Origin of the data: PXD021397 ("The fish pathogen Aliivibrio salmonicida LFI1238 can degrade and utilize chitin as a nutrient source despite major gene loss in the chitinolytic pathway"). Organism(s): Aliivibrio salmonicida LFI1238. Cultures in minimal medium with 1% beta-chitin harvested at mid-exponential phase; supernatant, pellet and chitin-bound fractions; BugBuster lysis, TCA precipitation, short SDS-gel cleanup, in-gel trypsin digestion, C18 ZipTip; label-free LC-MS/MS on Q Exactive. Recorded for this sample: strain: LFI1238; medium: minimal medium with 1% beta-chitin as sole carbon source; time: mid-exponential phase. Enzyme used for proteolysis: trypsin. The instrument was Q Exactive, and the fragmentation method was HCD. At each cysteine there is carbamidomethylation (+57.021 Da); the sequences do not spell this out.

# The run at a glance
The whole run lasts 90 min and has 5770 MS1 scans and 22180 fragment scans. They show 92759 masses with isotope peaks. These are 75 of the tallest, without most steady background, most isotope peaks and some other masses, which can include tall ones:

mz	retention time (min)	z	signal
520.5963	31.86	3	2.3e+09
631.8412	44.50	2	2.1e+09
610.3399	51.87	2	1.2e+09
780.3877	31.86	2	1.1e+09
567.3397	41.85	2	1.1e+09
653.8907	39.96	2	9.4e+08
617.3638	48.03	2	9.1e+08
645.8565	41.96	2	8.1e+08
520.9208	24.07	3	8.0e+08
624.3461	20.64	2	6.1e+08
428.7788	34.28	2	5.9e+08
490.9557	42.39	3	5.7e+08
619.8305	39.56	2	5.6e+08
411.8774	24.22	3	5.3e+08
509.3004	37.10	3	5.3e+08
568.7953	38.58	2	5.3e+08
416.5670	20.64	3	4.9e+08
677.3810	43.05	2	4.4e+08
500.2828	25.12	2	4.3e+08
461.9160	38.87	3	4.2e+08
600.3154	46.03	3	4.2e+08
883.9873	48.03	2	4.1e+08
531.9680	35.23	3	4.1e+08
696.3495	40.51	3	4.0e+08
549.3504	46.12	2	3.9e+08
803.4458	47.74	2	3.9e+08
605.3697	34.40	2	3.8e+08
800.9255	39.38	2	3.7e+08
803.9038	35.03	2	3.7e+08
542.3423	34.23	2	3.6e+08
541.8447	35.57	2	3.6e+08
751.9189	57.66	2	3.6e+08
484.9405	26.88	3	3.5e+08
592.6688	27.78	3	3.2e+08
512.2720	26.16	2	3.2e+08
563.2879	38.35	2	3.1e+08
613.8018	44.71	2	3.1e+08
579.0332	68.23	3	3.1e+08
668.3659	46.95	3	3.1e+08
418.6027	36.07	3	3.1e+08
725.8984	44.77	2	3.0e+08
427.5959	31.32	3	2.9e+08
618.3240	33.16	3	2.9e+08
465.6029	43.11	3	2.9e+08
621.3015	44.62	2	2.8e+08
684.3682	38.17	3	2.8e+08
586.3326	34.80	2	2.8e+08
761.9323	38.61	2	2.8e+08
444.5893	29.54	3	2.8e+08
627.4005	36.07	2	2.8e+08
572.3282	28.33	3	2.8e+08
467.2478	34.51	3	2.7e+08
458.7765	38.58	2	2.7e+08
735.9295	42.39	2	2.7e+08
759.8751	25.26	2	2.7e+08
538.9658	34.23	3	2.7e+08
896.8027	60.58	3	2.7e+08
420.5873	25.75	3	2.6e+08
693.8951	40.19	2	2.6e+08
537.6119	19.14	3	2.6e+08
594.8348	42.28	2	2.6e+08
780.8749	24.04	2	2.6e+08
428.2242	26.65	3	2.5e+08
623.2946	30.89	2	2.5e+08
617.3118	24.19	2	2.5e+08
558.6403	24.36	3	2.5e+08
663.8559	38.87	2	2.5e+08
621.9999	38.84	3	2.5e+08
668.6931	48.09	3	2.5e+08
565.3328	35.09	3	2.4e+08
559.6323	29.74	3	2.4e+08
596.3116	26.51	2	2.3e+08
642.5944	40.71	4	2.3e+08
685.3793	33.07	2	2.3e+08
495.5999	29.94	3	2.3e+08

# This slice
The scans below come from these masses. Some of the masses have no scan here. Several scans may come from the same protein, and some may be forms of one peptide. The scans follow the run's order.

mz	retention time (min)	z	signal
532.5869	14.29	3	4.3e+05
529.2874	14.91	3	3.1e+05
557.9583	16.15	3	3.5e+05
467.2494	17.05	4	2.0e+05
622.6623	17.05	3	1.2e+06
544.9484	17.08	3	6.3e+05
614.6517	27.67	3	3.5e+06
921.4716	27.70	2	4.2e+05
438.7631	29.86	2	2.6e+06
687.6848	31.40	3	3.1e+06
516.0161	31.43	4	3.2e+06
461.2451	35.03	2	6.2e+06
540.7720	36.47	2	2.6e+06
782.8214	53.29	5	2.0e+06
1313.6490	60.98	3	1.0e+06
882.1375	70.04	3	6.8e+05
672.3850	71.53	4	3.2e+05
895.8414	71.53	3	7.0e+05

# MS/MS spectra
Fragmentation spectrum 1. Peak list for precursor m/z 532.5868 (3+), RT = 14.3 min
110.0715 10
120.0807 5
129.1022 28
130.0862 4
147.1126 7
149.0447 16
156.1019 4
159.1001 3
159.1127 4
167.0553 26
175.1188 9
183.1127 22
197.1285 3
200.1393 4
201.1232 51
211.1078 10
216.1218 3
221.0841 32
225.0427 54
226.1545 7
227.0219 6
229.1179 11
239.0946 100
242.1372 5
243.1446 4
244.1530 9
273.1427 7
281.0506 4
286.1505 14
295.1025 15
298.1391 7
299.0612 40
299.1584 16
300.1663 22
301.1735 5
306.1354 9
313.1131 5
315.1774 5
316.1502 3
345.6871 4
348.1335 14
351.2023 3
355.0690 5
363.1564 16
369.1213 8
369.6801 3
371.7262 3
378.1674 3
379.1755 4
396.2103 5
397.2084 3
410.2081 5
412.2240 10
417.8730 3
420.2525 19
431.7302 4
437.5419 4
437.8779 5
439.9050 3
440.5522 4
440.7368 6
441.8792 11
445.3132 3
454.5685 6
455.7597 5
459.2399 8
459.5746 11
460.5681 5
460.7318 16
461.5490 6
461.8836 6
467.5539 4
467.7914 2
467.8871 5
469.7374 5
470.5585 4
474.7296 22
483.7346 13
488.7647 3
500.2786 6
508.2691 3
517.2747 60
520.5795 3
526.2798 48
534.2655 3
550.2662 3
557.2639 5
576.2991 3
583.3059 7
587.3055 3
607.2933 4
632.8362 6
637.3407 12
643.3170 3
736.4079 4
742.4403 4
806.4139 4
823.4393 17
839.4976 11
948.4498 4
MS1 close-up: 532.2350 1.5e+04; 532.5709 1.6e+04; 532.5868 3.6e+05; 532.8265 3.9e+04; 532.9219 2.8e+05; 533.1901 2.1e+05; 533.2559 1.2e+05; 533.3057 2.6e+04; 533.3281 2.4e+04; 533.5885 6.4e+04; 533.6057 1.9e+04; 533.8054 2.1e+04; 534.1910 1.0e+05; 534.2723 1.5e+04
Best match: unknown

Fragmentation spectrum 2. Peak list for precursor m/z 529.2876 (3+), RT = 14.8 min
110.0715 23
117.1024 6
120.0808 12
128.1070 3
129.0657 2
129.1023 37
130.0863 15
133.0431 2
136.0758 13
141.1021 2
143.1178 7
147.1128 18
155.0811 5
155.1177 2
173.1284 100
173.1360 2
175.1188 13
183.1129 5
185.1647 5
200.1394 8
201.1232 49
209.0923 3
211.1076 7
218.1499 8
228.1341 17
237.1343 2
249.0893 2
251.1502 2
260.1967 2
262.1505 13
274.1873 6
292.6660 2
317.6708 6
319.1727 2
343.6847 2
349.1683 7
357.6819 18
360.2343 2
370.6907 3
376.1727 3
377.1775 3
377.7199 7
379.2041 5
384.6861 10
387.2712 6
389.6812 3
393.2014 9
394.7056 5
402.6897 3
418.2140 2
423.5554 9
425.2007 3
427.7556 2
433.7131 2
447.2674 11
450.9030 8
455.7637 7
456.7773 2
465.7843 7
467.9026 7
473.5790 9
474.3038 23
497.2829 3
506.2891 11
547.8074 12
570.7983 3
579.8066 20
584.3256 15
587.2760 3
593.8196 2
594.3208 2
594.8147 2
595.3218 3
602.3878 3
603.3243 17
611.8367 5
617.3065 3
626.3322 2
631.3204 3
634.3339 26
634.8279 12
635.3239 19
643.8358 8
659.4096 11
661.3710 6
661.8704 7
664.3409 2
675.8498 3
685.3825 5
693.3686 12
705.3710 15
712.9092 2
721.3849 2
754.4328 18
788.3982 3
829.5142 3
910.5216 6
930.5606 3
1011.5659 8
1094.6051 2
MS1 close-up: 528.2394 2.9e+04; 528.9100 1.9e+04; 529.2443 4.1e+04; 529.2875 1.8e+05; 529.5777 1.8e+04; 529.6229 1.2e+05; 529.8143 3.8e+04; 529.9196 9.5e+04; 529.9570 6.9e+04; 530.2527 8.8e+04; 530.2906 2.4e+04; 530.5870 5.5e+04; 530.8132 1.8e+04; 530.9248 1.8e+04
Best match: SIVQM(+15.99)TGVGLHSGRK - confident, 99%
Interpreted peaks: 110.07: Imm-H; 129.10: y1-H2O; 130.09: y1-NH3; 147.11: y1; 173.13: a2; 183.11: b2-H2O; 200.14: int VQ-CO; 201.12: b2; 228.13: int VQ; 249.09: int M(+15.99)T; 251.15: int LH; 292.67: y5²⁺; 360.23: y3; 377.72: y7²⁺; 447.27: y4; 455.76: y9²⁺; 497.28: y10-H2O²⁺; 506.29: y10²⁺; 547.81: y11-CH4SO²⁺; 570.80: y11-H2O²⁺; 579.81: y11²⁺; 584.33: y5; 611.84: y12-CH4SO²⁺; 634.83: y12-H2O²⁺; 635.32: y12-NH3²⁺; 643.84: y12²⁺; 661.37: y13-CH4SO²⁺; 661.87: y13-CH4SO²⁺+i; 693.37: y13²⁺; 754.43: y7; 910.52: y9; 1011.57: y10; 1094.61: y11-CH4SO

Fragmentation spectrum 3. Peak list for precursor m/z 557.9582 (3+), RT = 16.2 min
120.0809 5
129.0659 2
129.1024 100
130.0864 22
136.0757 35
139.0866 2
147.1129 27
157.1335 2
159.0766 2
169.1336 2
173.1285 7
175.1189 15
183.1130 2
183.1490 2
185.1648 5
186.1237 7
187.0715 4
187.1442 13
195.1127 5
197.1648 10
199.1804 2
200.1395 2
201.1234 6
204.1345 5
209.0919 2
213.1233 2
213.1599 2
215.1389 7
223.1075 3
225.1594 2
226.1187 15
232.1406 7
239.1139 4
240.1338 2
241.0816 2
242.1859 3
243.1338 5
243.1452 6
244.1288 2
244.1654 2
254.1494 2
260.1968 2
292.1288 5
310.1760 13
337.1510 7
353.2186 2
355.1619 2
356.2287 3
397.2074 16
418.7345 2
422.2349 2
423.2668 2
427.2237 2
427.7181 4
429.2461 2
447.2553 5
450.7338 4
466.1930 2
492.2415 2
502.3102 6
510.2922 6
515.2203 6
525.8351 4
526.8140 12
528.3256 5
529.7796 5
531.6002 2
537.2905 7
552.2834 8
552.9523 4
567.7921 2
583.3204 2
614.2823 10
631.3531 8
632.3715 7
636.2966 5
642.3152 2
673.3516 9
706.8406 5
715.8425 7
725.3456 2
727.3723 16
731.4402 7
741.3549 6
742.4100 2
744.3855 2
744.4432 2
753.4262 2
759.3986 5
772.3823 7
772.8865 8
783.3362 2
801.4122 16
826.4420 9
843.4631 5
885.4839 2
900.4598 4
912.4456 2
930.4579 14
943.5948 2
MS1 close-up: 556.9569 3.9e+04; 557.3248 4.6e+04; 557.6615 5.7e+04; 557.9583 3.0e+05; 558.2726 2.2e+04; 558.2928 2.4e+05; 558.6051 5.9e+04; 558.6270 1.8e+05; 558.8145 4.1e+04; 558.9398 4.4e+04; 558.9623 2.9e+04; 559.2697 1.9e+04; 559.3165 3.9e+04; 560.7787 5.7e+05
Best match: KLEENKEGAYLSYK - confident, 99%
Interpreted peaks: 129.10: y1-H2O; 130.09: y1-NH3; 136.08: Imm-Y; 147.11: y1; 225.16: b2-NH3; 242.19: b2; 292.13: int GAY; 310.18: y2; 353.22: b3-H2O; 397.21: y3; 427.22: b7-H2O²⁺; 427.72: b7-NH3²⁺; 510.29: y4; 529.78: y9²⁺; 552.28: precursor-NH3³⁺; 642.32: y11-H2O²⁺; 673.35: y5; 706.84: y12-H2O²⁺; 715.84: y12²⁺; 727.37: y6-NH3; 742.41: b6; 744.39: y6; 772.38: y13²⁺; 772.89: y13²⁺+i; 801.41: y7; 912.45: y8-H2O; 930.46: y8

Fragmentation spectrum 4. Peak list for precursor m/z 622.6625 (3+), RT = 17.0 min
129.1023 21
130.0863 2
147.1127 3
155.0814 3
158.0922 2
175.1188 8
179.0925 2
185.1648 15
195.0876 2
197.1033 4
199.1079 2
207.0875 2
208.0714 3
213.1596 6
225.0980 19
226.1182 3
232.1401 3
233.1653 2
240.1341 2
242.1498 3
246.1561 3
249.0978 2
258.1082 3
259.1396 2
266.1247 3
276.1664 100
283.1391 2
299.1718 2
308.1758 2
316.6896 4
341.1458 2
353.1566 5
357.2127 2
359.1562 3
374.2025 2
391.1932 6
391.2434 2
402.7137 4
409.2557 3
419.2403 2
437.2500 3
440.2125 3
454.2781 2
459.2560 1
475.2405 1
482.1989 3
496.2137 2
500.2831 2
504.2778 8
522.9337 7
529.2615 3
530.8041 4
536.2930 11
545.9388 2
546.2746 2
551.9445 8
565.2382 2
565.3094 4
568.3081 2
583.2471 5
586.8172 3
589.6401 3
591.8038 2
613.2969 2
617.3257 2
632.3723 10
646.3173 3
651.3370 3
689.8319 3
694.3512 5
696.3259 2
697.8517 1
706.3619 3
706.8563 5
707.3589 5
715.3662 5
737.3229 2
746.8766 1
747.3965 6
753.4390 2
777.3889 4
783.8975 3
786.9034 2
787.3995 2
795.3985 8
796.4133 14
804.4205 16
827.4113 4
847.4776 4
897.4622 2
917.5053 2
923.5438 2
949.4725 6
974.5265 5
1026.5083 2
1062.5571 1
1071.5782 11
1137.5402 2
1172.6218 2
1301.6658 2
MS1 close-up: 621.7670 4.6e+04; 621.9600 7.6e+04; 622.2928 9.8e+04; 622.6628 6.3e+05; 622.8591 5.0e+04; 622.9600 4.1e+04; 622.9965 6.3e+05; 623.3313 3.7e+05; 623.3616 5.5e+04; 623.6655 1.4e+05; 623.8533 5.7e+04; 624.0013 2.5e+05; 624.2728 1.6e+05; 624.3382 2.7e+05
Best match: VLSHQETPGLGDKIDTR - confident, 99%
Interpreted peaks: 155.08: int PG; 158.09: y1-NH3; 175.12: y1; 185.16: a2; 197.10: int SH-CO; 199.11: int TP; 207.09: int SH-H2O; 213.16: b2; 225.10: int SH; 258.11: int QE; 259.14: y2-NH3; 266.12: int HQ; 276.17: y2; 308.18: y5-NH3²⁺; 316.69: y5²⁺; 341.15: int QET-H2O; 353.16: int SHQ; 357.21: int DKI; 359.16: int QET; 374.20: y6²⁺; 391.19: y3; 402.71: y7²⁺; 409.26: a4; 419.24: b4-H2O; 437.25: b4; 440.21: int PGLGD; 459.26: y8²⁺; 475.24: b9²⁺; 482.20: int SHQE; 496.21: int HQET; 504.28: y4; 522.93: y14³⁺; 536.29: y10²⁺; 551.94: y15³⁺; 565.31: b5; 568.31: int PGLGDK; 586.82: y11²⁺; 589.64: y16³⁺; 632.37: y5; 651.34: y12²⁺; 694.35: b6; 706.36: y13-H2O²⁺; 706.86: y13-NH3²⁺; 707.36: y13-NH3²⁺+i; 715.37: y13²⁺; 747.40: y6; 777.39: b7-H2O; 783.90: y14²⁺; 786.90: b15-H2O²⁺; 787.40: y7-NH3; 795.40: b7; 804.42: y7; 827.41: y15²⁺; 917.51: y8; 949.47: b9; 974.53: y9; 1062.56: b10; 1071.58: y10; 1172.62: y11; 1301.67: y12

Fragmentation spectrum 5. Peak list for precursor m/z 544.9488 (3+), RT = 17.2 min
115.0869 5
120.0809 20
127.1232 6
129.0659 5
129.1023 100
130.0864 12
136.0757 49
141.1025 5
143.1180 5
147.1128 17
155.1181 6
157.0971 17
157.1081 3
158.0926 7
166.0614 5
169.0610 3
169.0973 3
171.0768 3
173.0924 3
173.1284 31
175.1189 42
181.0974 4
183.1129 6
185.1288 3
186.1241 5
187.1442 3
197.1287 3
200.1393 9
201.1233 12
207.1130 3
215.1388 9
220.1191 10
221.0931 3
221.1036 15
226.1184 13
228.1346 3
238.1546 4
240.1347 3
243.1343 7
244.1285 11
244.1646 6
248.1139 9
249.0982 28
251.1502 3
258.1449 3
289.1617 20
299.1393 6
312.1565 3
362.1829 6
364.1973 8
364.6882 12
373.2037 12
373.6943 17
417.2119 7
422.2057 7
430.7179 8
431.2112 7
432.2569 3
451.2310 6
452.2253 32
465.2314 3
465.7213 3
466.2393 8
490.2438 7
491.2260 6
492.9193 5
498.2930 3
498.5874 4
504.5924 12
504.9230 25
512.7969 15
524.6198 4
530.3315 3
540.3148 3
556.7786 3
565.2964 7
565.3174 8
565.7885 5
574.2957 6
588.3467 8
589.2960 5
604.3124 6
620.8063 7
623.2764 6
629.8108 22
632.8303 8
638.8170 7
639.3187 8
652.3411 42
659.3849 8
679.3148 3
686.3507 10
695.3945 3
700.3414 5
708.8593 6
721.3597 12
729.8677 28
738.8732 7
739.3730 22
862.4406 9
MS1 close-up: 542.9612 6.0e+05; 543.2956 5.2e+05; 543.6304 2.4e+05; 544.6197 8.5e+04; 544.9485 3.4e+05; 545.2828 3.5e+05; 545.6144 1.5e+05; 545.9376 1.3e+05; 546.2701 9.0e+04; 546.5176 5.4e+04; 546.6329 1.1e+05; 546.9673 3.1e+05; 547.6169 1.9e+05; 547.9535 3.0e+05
Best match: GVSIEEVTSEDRRR - probable, 90%
Interpreted peaks: 129.10: a2; 157.10: b2; 157.11: y1-H2O; 158.09: y1-NH3; 175.12: y1; 226.12: b3-H2O; 244.13: b3; 244.16: y3²⁺; 451.23: y7-H2O²⁺; 492.92: y12³⁺; 574.30: y9²⁺; 629.81: y10-H2O²⁺; 638.82: y10²⁺; 639.32: y10²⁺+i; 686.35: y11-H2O²⁺; 729.87: b13²⁺; 738.87: y12²⁺

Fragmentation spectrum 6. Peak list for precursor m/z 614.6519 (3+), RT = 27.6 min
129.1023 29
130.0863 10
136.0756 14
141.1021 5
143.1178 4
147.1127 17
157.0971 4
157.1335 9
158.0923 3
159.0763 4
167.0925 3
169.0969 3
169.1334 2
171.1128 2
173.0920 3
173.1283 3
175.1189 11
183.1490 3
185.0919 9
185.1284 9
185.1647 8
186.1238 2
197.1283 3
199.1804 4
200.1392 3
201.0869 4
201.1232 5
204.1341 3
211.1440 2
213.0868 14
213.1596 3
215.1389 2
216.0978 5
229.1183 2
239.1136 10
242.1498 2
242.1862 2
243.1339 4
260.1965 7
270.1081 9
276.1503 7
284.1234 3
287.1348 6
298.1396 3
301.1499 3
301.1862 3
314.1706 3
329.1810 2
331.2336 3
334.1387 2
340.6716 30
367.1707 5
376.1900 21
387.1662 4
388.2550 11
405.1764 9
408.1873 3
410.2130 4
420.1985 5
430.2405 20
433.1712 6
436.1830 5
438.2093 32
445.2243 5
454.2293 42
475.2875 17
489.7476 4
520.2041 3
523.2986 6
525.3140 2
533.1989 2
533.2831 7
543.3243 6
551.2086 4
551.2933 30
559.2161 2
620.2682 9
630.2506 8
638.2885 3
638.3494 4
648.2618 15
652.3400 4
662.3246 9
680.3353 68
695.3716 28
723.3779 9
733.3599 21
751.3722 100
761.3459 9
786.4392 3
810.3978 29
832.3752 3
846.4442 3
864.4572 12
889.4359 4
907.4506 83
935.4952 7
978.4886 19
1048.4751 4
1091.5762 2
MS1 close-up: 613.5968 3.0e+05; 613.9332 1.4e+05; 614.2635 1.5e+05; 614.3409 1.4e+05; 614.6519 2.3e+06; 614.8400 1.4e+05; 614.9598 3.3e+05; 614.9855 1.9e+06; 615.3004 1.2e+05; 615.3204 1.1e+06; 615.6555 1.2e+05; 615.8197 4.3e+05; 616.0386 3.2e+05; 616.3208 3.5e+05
Best match: HTGAAIEAIAPDGYSGAIK - confident, 99%
Interpreted peaks: 129.10: y1-H2O; 130.09: y1-NH3; 136.08: Imm-Y; 141.10: int AP-CO; 147.11: y1; 157.13: int AI-CO; 159.08: int TG; 169.10: int AP; 173.09: int EA-CO; 185.09: int PD-CO; 185.13: int AI; 201.09: int EA; 213.09: int PD; 215.14: int IE-CO; 216.10: int SGA; 239.11: b2; 242.15: int GAI; 242.19: y2-H2O; 243.13: int IE; 260.20: y2; 270.11: int PDG; 276.15: b6²⁺; 284.12: int APD; 301.15: int TGAA; 314.17: int AIE; 329.18: int SGAI; 331.23: y3; 340.67: b7²⁺; 367.17: b4; 376.19: b8²⁺; 388.26: y4; 410.21: a5; 420.20: b5-H2O; 433.17: int PDGY; 438.21: b5; 445.22: y9-H2O²⁺; 454.23: y9²⁺; 475.29: y5; 489.75: y10²⁺; 520.20: int PDGYS; 523.30: a6; 533.28: b6-H2O; 551.29: b6; 638.35: y6; 652.34: a7; 662.32: b7-H2O; 680.34: b7; 695.37: y7; 723.38: a8; 733.36: b8-H2O; 751.37: b8; 810.40: y8; 846.44: b9-H2O; 864.46: b9; 889.44: y9-H2O; 907.45: y9; 935.50: b10; 978.49: y10; 1091.58: y11

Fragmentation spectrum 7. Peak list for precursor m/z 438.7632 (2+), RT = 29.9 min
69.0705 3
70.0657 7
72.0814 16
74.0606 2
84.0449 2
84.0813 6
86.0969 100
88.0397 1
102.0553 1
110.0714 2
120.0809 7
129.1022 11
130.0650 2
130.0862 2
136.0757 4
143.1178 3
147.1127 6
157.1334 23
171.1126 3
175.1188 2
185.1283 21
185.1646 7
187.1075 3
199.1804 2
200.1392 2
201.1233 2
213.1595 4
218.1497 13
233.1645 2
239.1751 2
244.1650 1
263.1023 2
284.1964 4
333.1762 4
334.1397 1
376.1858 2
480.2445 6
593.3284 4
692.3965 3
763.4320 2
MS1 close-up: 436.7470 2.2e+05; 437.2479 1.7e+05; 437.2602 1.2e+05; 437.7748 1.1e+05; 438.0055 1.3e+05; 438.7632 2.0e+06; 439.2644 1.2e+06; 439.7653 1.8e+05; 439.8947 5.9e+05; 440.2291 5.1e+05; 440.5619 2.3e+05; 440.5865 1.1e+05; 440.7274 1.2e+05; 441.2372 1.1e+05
Best match: IAVIFDAK - confident, 99%
Interpreted peaks: 72.08: Imm-V; 84.08: Imm-K-NH3; 86.10: Imm-L/I; 88.04: Imm-D; 120.08: Imm-F; 129.10: y1-H2O; 130.09: y1-NH3; 143.12: int AV-CO; 147.11: y1; 157.13: a2; 171.11: int AV; 185.13: b2; 185.16: int VI-CO; 200.14: y2-H2O; 201.12: y2-NH3; 213.16: int VI; 218.15: y2; 263.10: int FD; 284.20: b3; 333.18: y3; 334.14: int FDA; 376.19: int IFD; 480.24: y4; 593.33: y5; 692.40: y6; 763.43: y7

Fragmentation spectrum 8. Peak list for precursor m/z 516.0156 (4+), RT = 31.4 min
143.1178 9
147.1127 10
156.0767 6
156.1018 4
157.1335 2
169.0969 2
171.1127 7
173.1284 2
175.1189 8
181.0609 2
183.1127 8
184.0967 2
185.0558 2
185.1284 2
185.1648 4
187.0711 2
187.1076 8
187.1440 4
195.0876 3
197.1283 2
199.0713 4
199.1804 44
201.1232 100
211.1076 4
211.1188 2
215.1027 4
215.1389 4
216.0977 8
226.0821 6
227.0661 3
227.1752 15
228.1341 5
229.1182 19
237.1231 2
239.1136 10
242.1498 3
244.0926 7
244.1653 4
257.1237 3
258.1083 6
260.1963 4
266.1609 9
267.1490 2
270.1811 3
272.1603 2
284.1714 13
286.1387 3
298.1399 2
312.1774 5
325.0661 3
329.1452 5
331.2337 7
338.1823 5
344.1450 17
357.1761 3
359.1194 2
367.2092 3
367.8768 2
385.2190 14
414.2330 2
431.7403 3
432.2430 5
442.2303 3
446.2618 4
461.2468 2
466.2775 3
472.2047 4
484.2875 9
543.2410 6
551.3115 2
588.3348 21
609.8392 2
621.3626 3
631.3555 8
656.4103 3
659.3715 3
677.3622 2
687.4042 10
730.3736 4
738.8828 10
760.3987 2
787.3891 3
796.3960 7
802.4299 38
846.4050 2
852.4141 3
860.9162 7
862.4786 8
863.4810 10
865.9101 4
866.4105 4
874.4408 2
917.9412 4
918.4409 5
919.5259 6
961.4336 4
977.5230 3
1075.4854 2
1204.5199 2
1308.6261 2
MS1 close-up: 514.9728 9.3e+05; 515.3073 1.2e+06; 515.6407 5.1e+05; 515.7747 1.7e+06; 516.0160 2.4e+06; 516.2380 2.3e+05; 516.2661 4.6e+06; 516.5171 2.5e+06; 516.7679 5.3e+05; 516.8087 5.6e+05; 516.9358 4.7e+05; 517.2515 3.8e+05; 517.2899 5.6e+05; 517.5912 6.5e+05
Best match: ILNEDGLRFENEFVTHK - confident, 99%
Interpreted peaks: 147.11: y1; 199.18: a2; 227.18: b2; 266.16: y2-H2O; 284.17: y2; 286.14: int DGL; 338.18: int VTH; 357.18: int LNE; 359.12: int NED; 367.21: y3-H2O; 385.22: y3; 466.28: y4-H2O; 472.20: int LNED; 484.29: y4; 631.36: y5; 730.37: y12-NH3²⁺; 738.88: y12²⁺; 760.40: y6; 787.39: y13-H2O²⁺; 796.40: y13²⁺; 860.92: y14²⁺; 874.44: y7; 917.94: y15²⁺; 918.44: y15²⁺+i

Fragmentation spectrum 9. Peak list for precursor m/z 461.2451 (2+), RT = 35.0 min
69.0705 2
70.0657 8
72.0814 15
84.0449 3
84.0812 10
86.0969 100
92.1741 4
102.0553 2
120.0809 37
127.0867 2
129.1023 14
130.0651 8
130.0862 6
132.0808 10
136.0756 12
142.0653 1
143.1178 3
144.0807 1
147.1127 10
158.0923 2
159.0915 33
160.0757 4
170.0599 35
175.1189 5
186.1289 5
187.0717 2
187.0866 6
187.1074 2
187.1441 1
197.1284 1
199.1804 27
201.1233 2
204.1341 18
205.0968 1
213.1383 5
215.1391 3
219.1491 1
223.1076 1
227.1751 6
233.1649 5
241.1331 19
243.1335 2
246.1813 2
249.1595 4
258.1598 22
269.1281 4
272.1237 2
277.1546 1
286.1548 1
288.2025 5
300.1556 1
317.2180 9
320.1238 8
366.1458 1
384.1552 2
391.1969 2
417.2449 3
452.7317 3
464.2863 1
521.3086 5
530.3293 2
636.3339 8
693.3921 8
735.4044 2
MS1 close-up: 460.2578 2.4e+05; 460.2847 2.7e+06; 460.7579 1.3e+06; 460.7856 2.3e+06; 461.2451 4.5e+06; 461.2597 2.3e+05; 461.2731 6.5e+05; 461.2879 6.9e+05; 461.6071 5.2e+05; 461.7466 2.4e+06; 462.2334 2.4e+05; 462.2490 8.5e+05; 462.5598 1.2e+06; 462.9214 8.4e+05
Best match: WVDGFLGK - confident, 99%
Interpreted peaks: 72.08: Imm-V; 84.08: Imm-K-NH3; 86.10: Imm-L/I; 120.08: Imm-F; 129.10: y1-H2O; 130.09: y1-NH3; 147.11: y1; 159.09: Imm-W; 187.11: y2-NH3; 204.13: y2; 205.10: int GF; 258.16: a2; 272.12: int VDG; 286.15: b2; 317.22: y3; 320.12: int DGF; 452.73: precursor-NH3²⁺; 464.29: y4; 521.31: y5; 636.33: y6; 735.40: y7

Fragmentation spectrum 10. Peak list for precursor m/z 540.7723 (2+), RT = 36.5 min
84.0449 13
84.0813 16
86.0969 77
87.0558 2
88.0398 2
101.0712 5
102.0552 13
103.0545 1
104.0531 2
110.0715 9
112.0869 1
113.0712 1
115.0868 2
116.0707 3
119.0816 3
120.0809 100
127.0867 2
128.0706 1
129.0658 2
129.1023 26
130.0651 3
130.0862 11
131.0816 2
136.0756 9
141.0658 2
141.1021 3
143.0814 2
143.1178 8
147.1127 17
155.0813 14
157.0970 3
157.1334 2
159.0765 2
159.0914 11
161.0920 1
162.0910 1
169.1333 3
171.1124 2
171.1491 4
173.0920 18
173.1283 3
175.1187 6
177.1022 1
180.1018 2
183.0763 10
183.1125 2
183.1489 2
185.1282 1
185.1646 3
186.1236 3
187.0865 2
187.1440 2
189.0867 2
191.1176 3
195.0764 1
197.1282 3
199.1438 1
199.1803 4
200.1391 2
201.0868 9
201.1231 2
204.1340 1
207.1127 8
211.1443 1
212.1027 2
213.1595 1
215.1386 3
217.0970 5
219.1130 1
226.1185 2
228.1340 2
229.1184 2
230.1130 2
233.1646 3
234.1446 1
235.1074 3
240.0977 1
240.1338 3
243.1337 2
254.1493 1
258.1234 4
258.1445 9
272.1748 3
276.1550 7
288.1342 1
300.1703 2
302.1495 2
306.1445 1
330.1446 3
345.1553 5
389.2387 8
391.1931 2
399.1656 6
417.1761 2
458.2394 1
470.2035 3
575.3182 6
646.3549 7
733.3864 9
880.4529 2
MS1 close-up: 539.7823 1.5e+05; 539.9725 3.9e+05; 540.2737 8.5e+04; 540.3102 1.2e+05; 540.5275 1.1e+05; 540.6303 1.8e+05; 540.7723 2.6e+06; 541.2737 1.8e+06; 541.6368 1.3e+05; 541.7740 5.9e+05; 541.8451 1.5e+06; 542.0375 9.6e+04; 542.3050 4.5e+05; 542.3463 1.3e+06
Best match: EAFSAWLEK - confident, 99%
Interpreted peaks: 84.04: Imm-E-H2O; 84.08: Imm-K-NH3; 86.10: Imm-L/I; 102.06: a1; 120.08: Imm-F; 129.10: y1-H2O; 130.09: y1-NH3; 131.08: int SA-CO; 141.07: int SA-H2O; 147.11: y1; 159.08: int SA; 159.09: Imm-W; 173.09: a2; 183.08: b2-H2O; 191.12: int AF-CO; 201.09: b2; 207.11: int FS-CO; 215.14: int LE-CO; 217.10: int FS-H2O; 219.11: int AF; 235.11: int FS; 243.13: int LE; 258.12: int AW; 258.14: y2-H2O; 272.17: int WL-CO; 276.16: y2; 288.13: int AFS-H2O; 300.17: int WL; 306.14: int AFS; 330.14: b3-H2O; 345.16: int SAW; 389.24: y3; 417.18: b4-H2O; 458.24: int SAWL; 575.32: y4; 646.35: y5; 733.39: y6; 880.45: y7

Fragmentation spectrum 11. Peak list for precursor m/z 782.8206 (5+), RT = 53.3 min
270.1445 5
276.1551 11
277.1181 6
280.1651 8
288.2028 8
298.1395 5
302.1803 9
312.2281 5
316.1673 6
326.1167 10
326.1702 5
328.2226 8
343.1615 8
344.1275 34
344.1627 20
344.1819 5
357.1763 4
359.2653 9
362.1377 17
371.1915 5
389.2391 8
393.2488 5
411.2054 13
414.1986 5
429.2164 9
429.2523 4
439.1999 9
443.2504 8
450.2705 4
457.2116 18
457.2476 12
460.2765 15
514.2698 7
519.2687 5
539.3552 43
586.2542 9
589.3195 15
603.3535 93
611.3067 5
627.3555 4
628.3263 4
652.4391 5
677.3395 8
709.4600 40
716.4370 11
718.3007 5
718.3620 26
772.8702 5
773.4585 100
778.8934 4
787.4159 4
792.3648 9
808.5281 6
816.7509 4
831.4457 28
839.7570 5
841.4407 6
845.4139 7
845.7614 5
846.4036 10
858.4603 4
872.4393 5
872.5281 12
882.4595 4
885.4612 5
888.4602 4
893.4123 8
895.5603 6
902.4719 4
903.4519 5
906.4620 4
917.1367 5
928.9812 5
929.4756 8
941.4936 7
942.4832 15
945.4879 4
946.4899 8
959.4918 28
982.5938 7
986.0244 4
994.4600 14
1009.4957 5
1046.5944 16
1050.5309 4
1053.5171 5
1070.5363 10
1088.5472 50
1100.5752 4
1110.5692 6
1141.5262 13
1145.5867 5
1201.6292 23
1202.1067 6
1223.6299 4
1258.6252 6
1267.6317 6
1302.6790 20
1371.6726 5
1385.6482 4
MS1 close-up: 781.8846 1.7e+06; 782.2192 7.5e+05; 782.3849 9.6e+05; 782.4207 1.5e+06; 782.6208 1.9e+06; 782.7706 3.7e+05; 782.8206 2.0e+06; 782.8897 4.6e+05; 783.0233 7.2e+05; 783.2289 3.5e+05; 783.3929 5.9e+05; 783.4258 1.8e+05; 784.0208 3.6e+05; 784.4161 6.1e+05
Best match: TLLDNANVANATHHIITTKQEFLDSISSVGLPM(+15.99)VLK with an M+3 precursor - probable, 85%; else TLLDNANVAN(+0.98)ATHHIITTKQEFLDSISSVGLPM(+15.99)VLK with an M+2 precursor - unlikely, 5%
The extra dalton could be deamidation or an isotope peak.
Interpreted peaks, taking the likeliest candidate: 302.18: y5²⁺; 328.22: b3; 343.16: int LDN; 344.16: int PM(+15.99)V; 359.27: y3; 414.20: int LDNA; 443.25: b4; 457.25: int LPM(+15.99)V; 539.36: y5-CH4SO; 603.35: y5; 611.31: b6-NH3; 628.33: b6; 652.44: y6-CH4SO; 709.46: y7-CH4SO; 716.44: y6; 773.46: y7; 808.53: y8-CH4SO; 841.44: b8; 872.53: y8; 895.56: y9-CH4SO; 942.48: b18-NH3²⁺; 982.59: y10-CH4SO; 1009.50: b10-NH3; 1046.59: y10

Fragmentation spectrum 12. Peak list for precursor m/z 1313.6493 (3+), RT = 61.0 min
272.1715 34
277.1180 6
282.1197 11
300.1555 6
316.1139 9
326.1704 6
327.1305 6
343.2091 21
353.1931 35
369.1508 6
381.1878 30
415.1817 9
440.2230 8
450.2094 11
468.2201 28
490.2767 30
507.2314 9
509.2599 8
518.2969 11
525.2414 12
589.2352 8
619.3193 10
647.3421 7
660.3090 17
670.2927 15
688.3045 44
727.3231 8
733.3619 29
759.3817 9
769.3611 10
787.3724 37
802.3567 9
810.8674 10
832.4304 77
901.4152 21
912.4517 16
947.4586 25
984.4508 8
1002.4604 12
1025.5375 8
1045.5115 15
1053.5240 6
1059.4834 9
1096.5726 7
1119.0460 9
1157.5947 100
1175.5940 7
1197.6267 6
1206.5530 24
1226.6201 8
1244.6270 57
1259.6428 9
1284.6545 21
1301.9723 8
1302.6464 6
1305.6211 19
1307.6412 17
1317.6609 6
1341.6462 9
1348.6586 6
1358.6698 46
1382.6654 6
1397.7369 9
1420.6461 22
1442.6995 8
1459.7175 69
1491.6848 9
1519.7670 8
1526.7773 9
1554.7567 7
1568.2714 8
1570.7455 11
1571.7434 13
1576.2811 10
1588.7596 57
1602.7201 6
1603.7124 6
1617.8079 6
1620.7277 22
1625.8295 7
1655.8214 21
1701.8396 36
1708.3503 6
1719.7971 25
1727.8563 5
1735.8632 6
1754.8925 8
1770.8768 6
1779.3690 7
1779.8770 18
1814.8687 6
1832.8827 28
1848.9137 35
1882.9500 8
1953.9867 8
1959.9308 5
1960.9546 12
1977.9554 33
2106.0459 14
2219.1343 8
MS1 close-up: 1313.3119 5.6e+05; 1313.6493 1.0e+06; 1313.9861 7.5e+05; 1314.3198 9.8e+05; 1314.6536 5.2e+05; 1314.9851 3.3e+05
Best match: unassigned

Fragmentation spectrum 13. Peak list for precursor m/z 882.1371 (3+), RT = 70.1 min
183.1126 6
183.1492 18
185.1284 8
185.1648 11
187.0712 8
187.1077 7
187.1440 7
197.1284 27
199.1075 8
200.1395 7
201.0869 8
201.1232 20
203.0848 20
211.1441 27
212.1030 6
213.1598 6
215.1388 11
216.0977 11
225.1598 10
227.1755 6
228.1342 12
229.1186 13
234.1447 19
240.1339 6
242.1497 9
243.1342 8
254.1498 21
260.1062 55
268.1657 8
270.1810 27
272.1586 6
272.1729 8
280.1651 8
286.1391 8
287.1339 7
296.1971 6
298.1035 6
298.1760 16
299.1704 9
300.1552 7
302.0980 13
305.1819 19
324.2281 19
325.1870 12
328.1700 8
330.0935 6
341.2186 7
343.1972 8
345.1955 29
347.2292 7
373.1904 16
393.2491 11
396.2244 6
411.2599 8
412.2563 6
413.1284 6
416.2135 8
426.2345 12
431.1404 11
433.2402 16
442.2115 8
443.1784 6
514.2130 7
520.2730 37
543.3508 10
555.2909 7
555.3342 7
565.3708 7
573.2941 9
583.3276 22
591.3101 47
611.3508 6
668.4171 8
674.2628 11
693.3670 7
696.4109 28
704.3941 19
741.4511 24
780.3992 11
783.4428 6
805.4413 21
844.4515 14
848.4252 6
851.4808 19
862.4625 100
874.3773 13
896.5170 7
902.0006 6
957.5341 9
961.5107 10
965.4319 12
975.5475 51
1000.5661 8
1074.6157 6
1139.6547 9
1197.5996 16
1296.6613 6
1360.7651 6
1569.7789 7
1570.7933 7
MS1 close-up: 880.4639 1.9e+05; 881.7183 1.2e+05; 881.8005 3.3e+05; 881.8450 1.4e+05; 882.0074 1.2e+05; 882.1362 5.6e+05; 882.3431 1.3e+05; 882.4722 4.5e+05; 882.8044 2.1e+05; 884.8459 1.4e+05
Best match: AMGLPLISISGVEADDVIGTLASQASK with an M+1 precursor - confident, 99%
Interpreted peaks: 183.11: int IS-H2O; 183.15: int LP-CO; 185.13: int LA; 185.16: int VI-CO; 187.07: int AD; 187.14: int TL-CO; 197.13: int TL-H2O; 201.09: int EA; 201.12: int IS; 203.08: b2; 211.14: int LP; 213.16: int VI; 215.14: int TL; 216.10: int SQ; 227.18: int LI; 229.12: int VE; 234.14: y2; 254.15: int IGT-H2O; 260.11: b3; 268.17: int GLP; 270.18: int VIG; 272.16: int IGT; 286.14: int GVE; 287.13: int ASQ; 300.16: int VEA; 302.10: int ADD; 305.18: y3; 324.23: int LPL; 343.20: int GTLA; 345.20: a4; 373.19: b4; 411.26: int PLIS; 416.21: y4-NH3; 431.14: int EADD; 433.24: y4; 520.27: y5; 555.33: a6; 573.29: y6-H2O; 583.33: b6; 591.31: y6; 668.42: a7; 696.41: b7; 704.39: y7; 783.44: b8; 805.44: y8; 844.45: y9-H2O; 862.46: y9; 957.53: y10-H2O; 975.55: y10; 1074.62: y11; 1139.65: b12; 1569.78: b16; 1570.79: b16+i

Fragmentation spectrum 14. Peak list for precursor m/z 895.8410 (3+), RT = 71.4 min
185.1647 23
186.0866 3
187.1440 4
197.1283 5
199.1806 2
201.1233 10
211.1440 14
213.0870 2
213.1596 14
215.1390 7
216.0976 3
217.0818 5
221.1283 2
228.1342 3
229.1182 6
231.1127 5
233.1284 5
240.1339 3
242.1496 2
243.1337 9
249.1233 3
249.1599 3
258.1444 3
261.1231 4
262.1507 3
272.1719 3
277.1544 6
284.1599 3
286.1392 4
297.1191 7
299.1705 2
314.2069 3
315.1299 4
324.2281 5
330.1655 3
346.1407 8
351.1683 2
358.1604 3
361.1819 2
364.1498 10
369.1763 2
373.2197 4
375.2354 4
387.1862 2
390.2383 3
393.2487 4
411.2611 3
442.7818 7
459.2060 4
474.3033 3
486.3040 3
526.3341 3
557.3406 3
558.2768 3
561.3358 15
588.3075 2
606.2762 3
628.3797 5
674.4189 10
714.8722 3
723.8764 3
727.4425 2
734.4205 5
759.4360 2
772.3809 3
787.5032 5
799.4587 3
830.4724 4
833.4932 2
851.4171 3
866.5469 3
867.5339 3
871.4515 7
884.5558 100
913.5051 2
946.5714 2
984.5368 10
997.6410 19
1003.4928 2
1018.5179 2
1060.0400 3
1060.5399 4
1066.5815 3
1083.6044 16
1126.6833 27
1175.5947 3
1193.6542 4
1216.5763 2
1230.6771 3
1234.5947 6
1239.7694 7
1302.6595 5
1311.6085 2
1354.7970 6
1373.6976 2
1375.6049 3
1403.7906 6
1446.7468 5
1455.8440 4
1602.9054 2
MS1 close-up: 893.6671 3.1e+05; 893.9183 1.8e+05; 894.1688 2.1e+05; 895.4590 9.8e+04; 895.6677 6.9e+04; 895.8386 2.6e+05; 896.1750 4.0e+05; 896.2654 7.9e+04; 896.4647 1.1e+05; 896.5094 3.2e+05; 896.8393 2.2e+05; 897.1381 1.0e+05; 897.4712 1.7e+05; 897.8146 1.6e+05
Best match: LVTDEKLNAVFTDIELPLISVLSR - confident, 99%
Interpreted peaks: 185.16: a2; 186.09: int NA; 201.12: int VT; 211.14: int LP; 213.16: b2; 215.14: int IE-CO; 217.08: int TD; 221.13: int FT-CO; 228.13: int LN; 229.12: int DI; 231.11: int FT-H2O; 240.13: int EK-H2O; 243.13: int IE; 249.12: int FT; 258.14: int EK; 262.15: y2; 299.17: int LNA; 314.21: b3; 324.23: int LPL; 330.17: int TDI; 346.14: int FTD-H2O; 358.16: int DIE; 364.15: int FTD; 375.24: y3; 411.26: int PLIS; 442.78: y8²⁺; 459.21: int TDIE; 474.30: y4; 558.28: b5; 561.34: y5; 674.42: y6; 714.87: b13-H2O²⁺; 723.88: b13²⁺; 787.50: y7; 799.46: b7; 866.55: y8-H2O; 867.53: y8-NH3; 884.56: y8; 913.51: b8; 984.54: b9; 997.64: y9; 1066.58: b10-NH3; 1083.60: b10; 1126.68: y10; 1230.68: b11; 1239.77: y11; 1354.80: y12; 1446.75: b13; 1455.84: y13; 1602.91: y14

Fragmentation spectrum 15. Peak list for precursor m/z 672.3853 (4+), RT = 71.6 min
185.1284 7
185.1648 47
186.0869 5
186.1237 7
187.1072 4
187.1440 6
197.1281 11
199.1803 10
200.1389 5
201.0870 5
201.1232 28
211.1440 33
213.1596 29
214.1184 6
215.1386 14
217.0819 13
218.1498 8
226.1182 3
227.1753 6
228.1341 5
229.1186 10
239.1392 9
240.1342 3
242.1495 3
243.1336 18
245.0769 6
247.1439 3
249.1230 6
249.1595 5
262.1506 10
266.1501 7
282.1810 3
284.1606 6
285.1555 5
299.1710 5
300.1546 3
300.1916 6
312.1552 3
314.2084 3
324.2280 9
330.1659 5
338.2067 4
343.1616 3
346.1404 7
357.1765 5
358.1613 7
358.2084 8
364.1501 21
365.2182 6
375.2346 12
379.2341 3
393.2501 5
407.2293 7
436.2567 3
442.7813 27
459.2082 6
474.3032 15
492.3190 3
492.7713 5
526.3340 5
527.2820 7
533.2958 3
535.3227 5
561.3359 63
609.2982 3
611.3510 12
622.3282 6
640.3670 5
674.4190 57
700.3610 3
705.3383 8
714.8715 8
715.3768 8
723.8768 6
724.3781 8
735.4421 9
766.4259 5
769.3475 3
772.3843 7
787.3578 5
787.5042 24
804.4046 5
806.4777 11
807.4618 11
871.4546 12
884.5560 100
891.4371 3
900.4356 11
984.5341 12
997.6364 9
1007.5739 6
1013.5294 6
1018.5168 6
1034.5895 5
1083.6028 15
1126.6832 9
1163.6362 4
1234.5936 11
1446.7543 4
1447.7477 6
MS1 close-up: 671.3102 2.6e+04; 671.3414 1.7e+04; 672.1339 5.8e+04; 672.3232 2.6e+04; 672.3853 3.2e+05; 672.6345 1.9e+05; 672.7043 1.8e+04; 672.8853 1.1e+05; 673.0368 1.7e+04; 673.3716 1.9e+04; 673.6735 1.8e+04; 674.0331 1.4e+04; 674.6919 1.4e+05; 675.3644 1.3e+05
Best match: LVTDEKLNAVFTDIELPLISVLSR with an M+1 precursor - confident, 99%
Interpreted peaks: 185.16: a2; 186.09: int NA; 187.11: int SV; 199.18: int LI-CO; 200.14: int LN-CO; 201.12: int VT; 211.14: int LP; 213.16: b2; 215.14: int IE-CO; 217.08: int TD; 227.18: int LI; 228.13: int LN; 229.12: int DI; 243.13: int IE; 245.08: int DE; 247.14: int VF; 249.12: int FT; 262.15: y2; 282.18: int ISV-H2O; 285.16: int NAV; 299.17: int LNA; 300.19: int ISV; 312.16: int TDI-H2O; 314.21: b3; 324.23: int LPL; 330.17: int TDI; 346.14: int FTD-H2O; 358.16: int DIE; 358.21: y3-NH3; 364.15: int FTD; 375.23: y3; 442.78: y8²⁺; 459.21: int TDIE; 474.30: y4; 492.77: b9²⁺; 533.30: b10-H2O²⁺; 561.34: y5; 674.42: y6; 714.87: b13-H2O²⁺; 715.38: b13-H2O²⁺+i; 723.88: b13²⁺; 724.38: b13²⁺+i; 787.50: y7; 884.56: y8; 984.53: b9; 997.64: y9; 1083.60: b10; 1126.68: y10; 1446.75: b13; 1447.75: b13+i

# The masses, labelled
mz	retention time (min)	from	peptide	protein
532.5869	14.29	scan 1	no label	-
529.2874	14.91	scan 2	SIVQM(+15.99)TGVGLHSGRK	lpxC
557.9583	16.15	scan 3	KLEENKEGAYLSYK	polA
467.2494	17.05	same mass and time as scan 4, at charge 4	VLSHQETPGLGDKIDTR	rnfG
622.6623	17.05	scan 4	VLSHQETPGLGDKIDTR	rnfG
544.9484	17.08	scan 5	GVSIEEVTSEDRRR	polA
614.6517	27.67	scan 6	HTGAAIEAIAPDGYSGAIK	rnfG
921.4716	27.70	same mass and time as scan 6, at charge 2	HTGAAIEAIAPDGYSGAIK	rnfG
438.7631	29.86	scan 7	IAVIFDAK	polA
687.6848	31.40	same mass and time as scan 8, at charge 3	ILNEDGLRFENEFVTHK	lpxC
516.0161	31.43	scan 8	ILNEDGLRFENEFVTHK	lpxC
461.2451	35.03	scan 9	WVDGFLGK	rnfG
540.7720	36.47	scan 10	EAFSAWLEK	polA
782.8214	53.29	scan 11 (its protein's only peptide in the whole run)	TLLDNANVANATHHIITTKQEFLDSISSVGLPM(+15.99)VLK with an M+3 precursor	purK (rests on one peptide)
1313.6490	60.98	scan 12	no label	-
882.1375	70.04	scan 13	AMGLPLISISGVEADDVIGTLASQASK with an M+1 precursor	polA
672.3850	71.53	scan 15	LVTDEKLNAVFTDIELPLISVLSR with an M+1 precursor	polA
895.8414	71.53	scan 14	LVTDEKLNAVFTDIELPLISVLSR	polA

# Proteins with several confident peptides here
- Scans 2 and 8: 2 peptides of UDP-3-O-acyl-N-acetylglucosamine deacetylase (lpxC, B6ELH0). These scans cover residues 9-23 and 223-239 of its 305 residues.
- Scans 3, 5, 7, 10, 13, 14 and 15: 6 peptides of DNA polymerase I (polA, B6EPK8). These scans cover residues 58-65, 101-127, 235-248, 342-350, 521-544 and 748-761 of its 934 residues.
- Scans 4, 6 and 9: 3 peptides of Ion-translocating oxidoreductase complex subunit G (rnfG, B6EGH3). These scans cover residues 89-107, 123-139 and 143-150 of its 210 residues.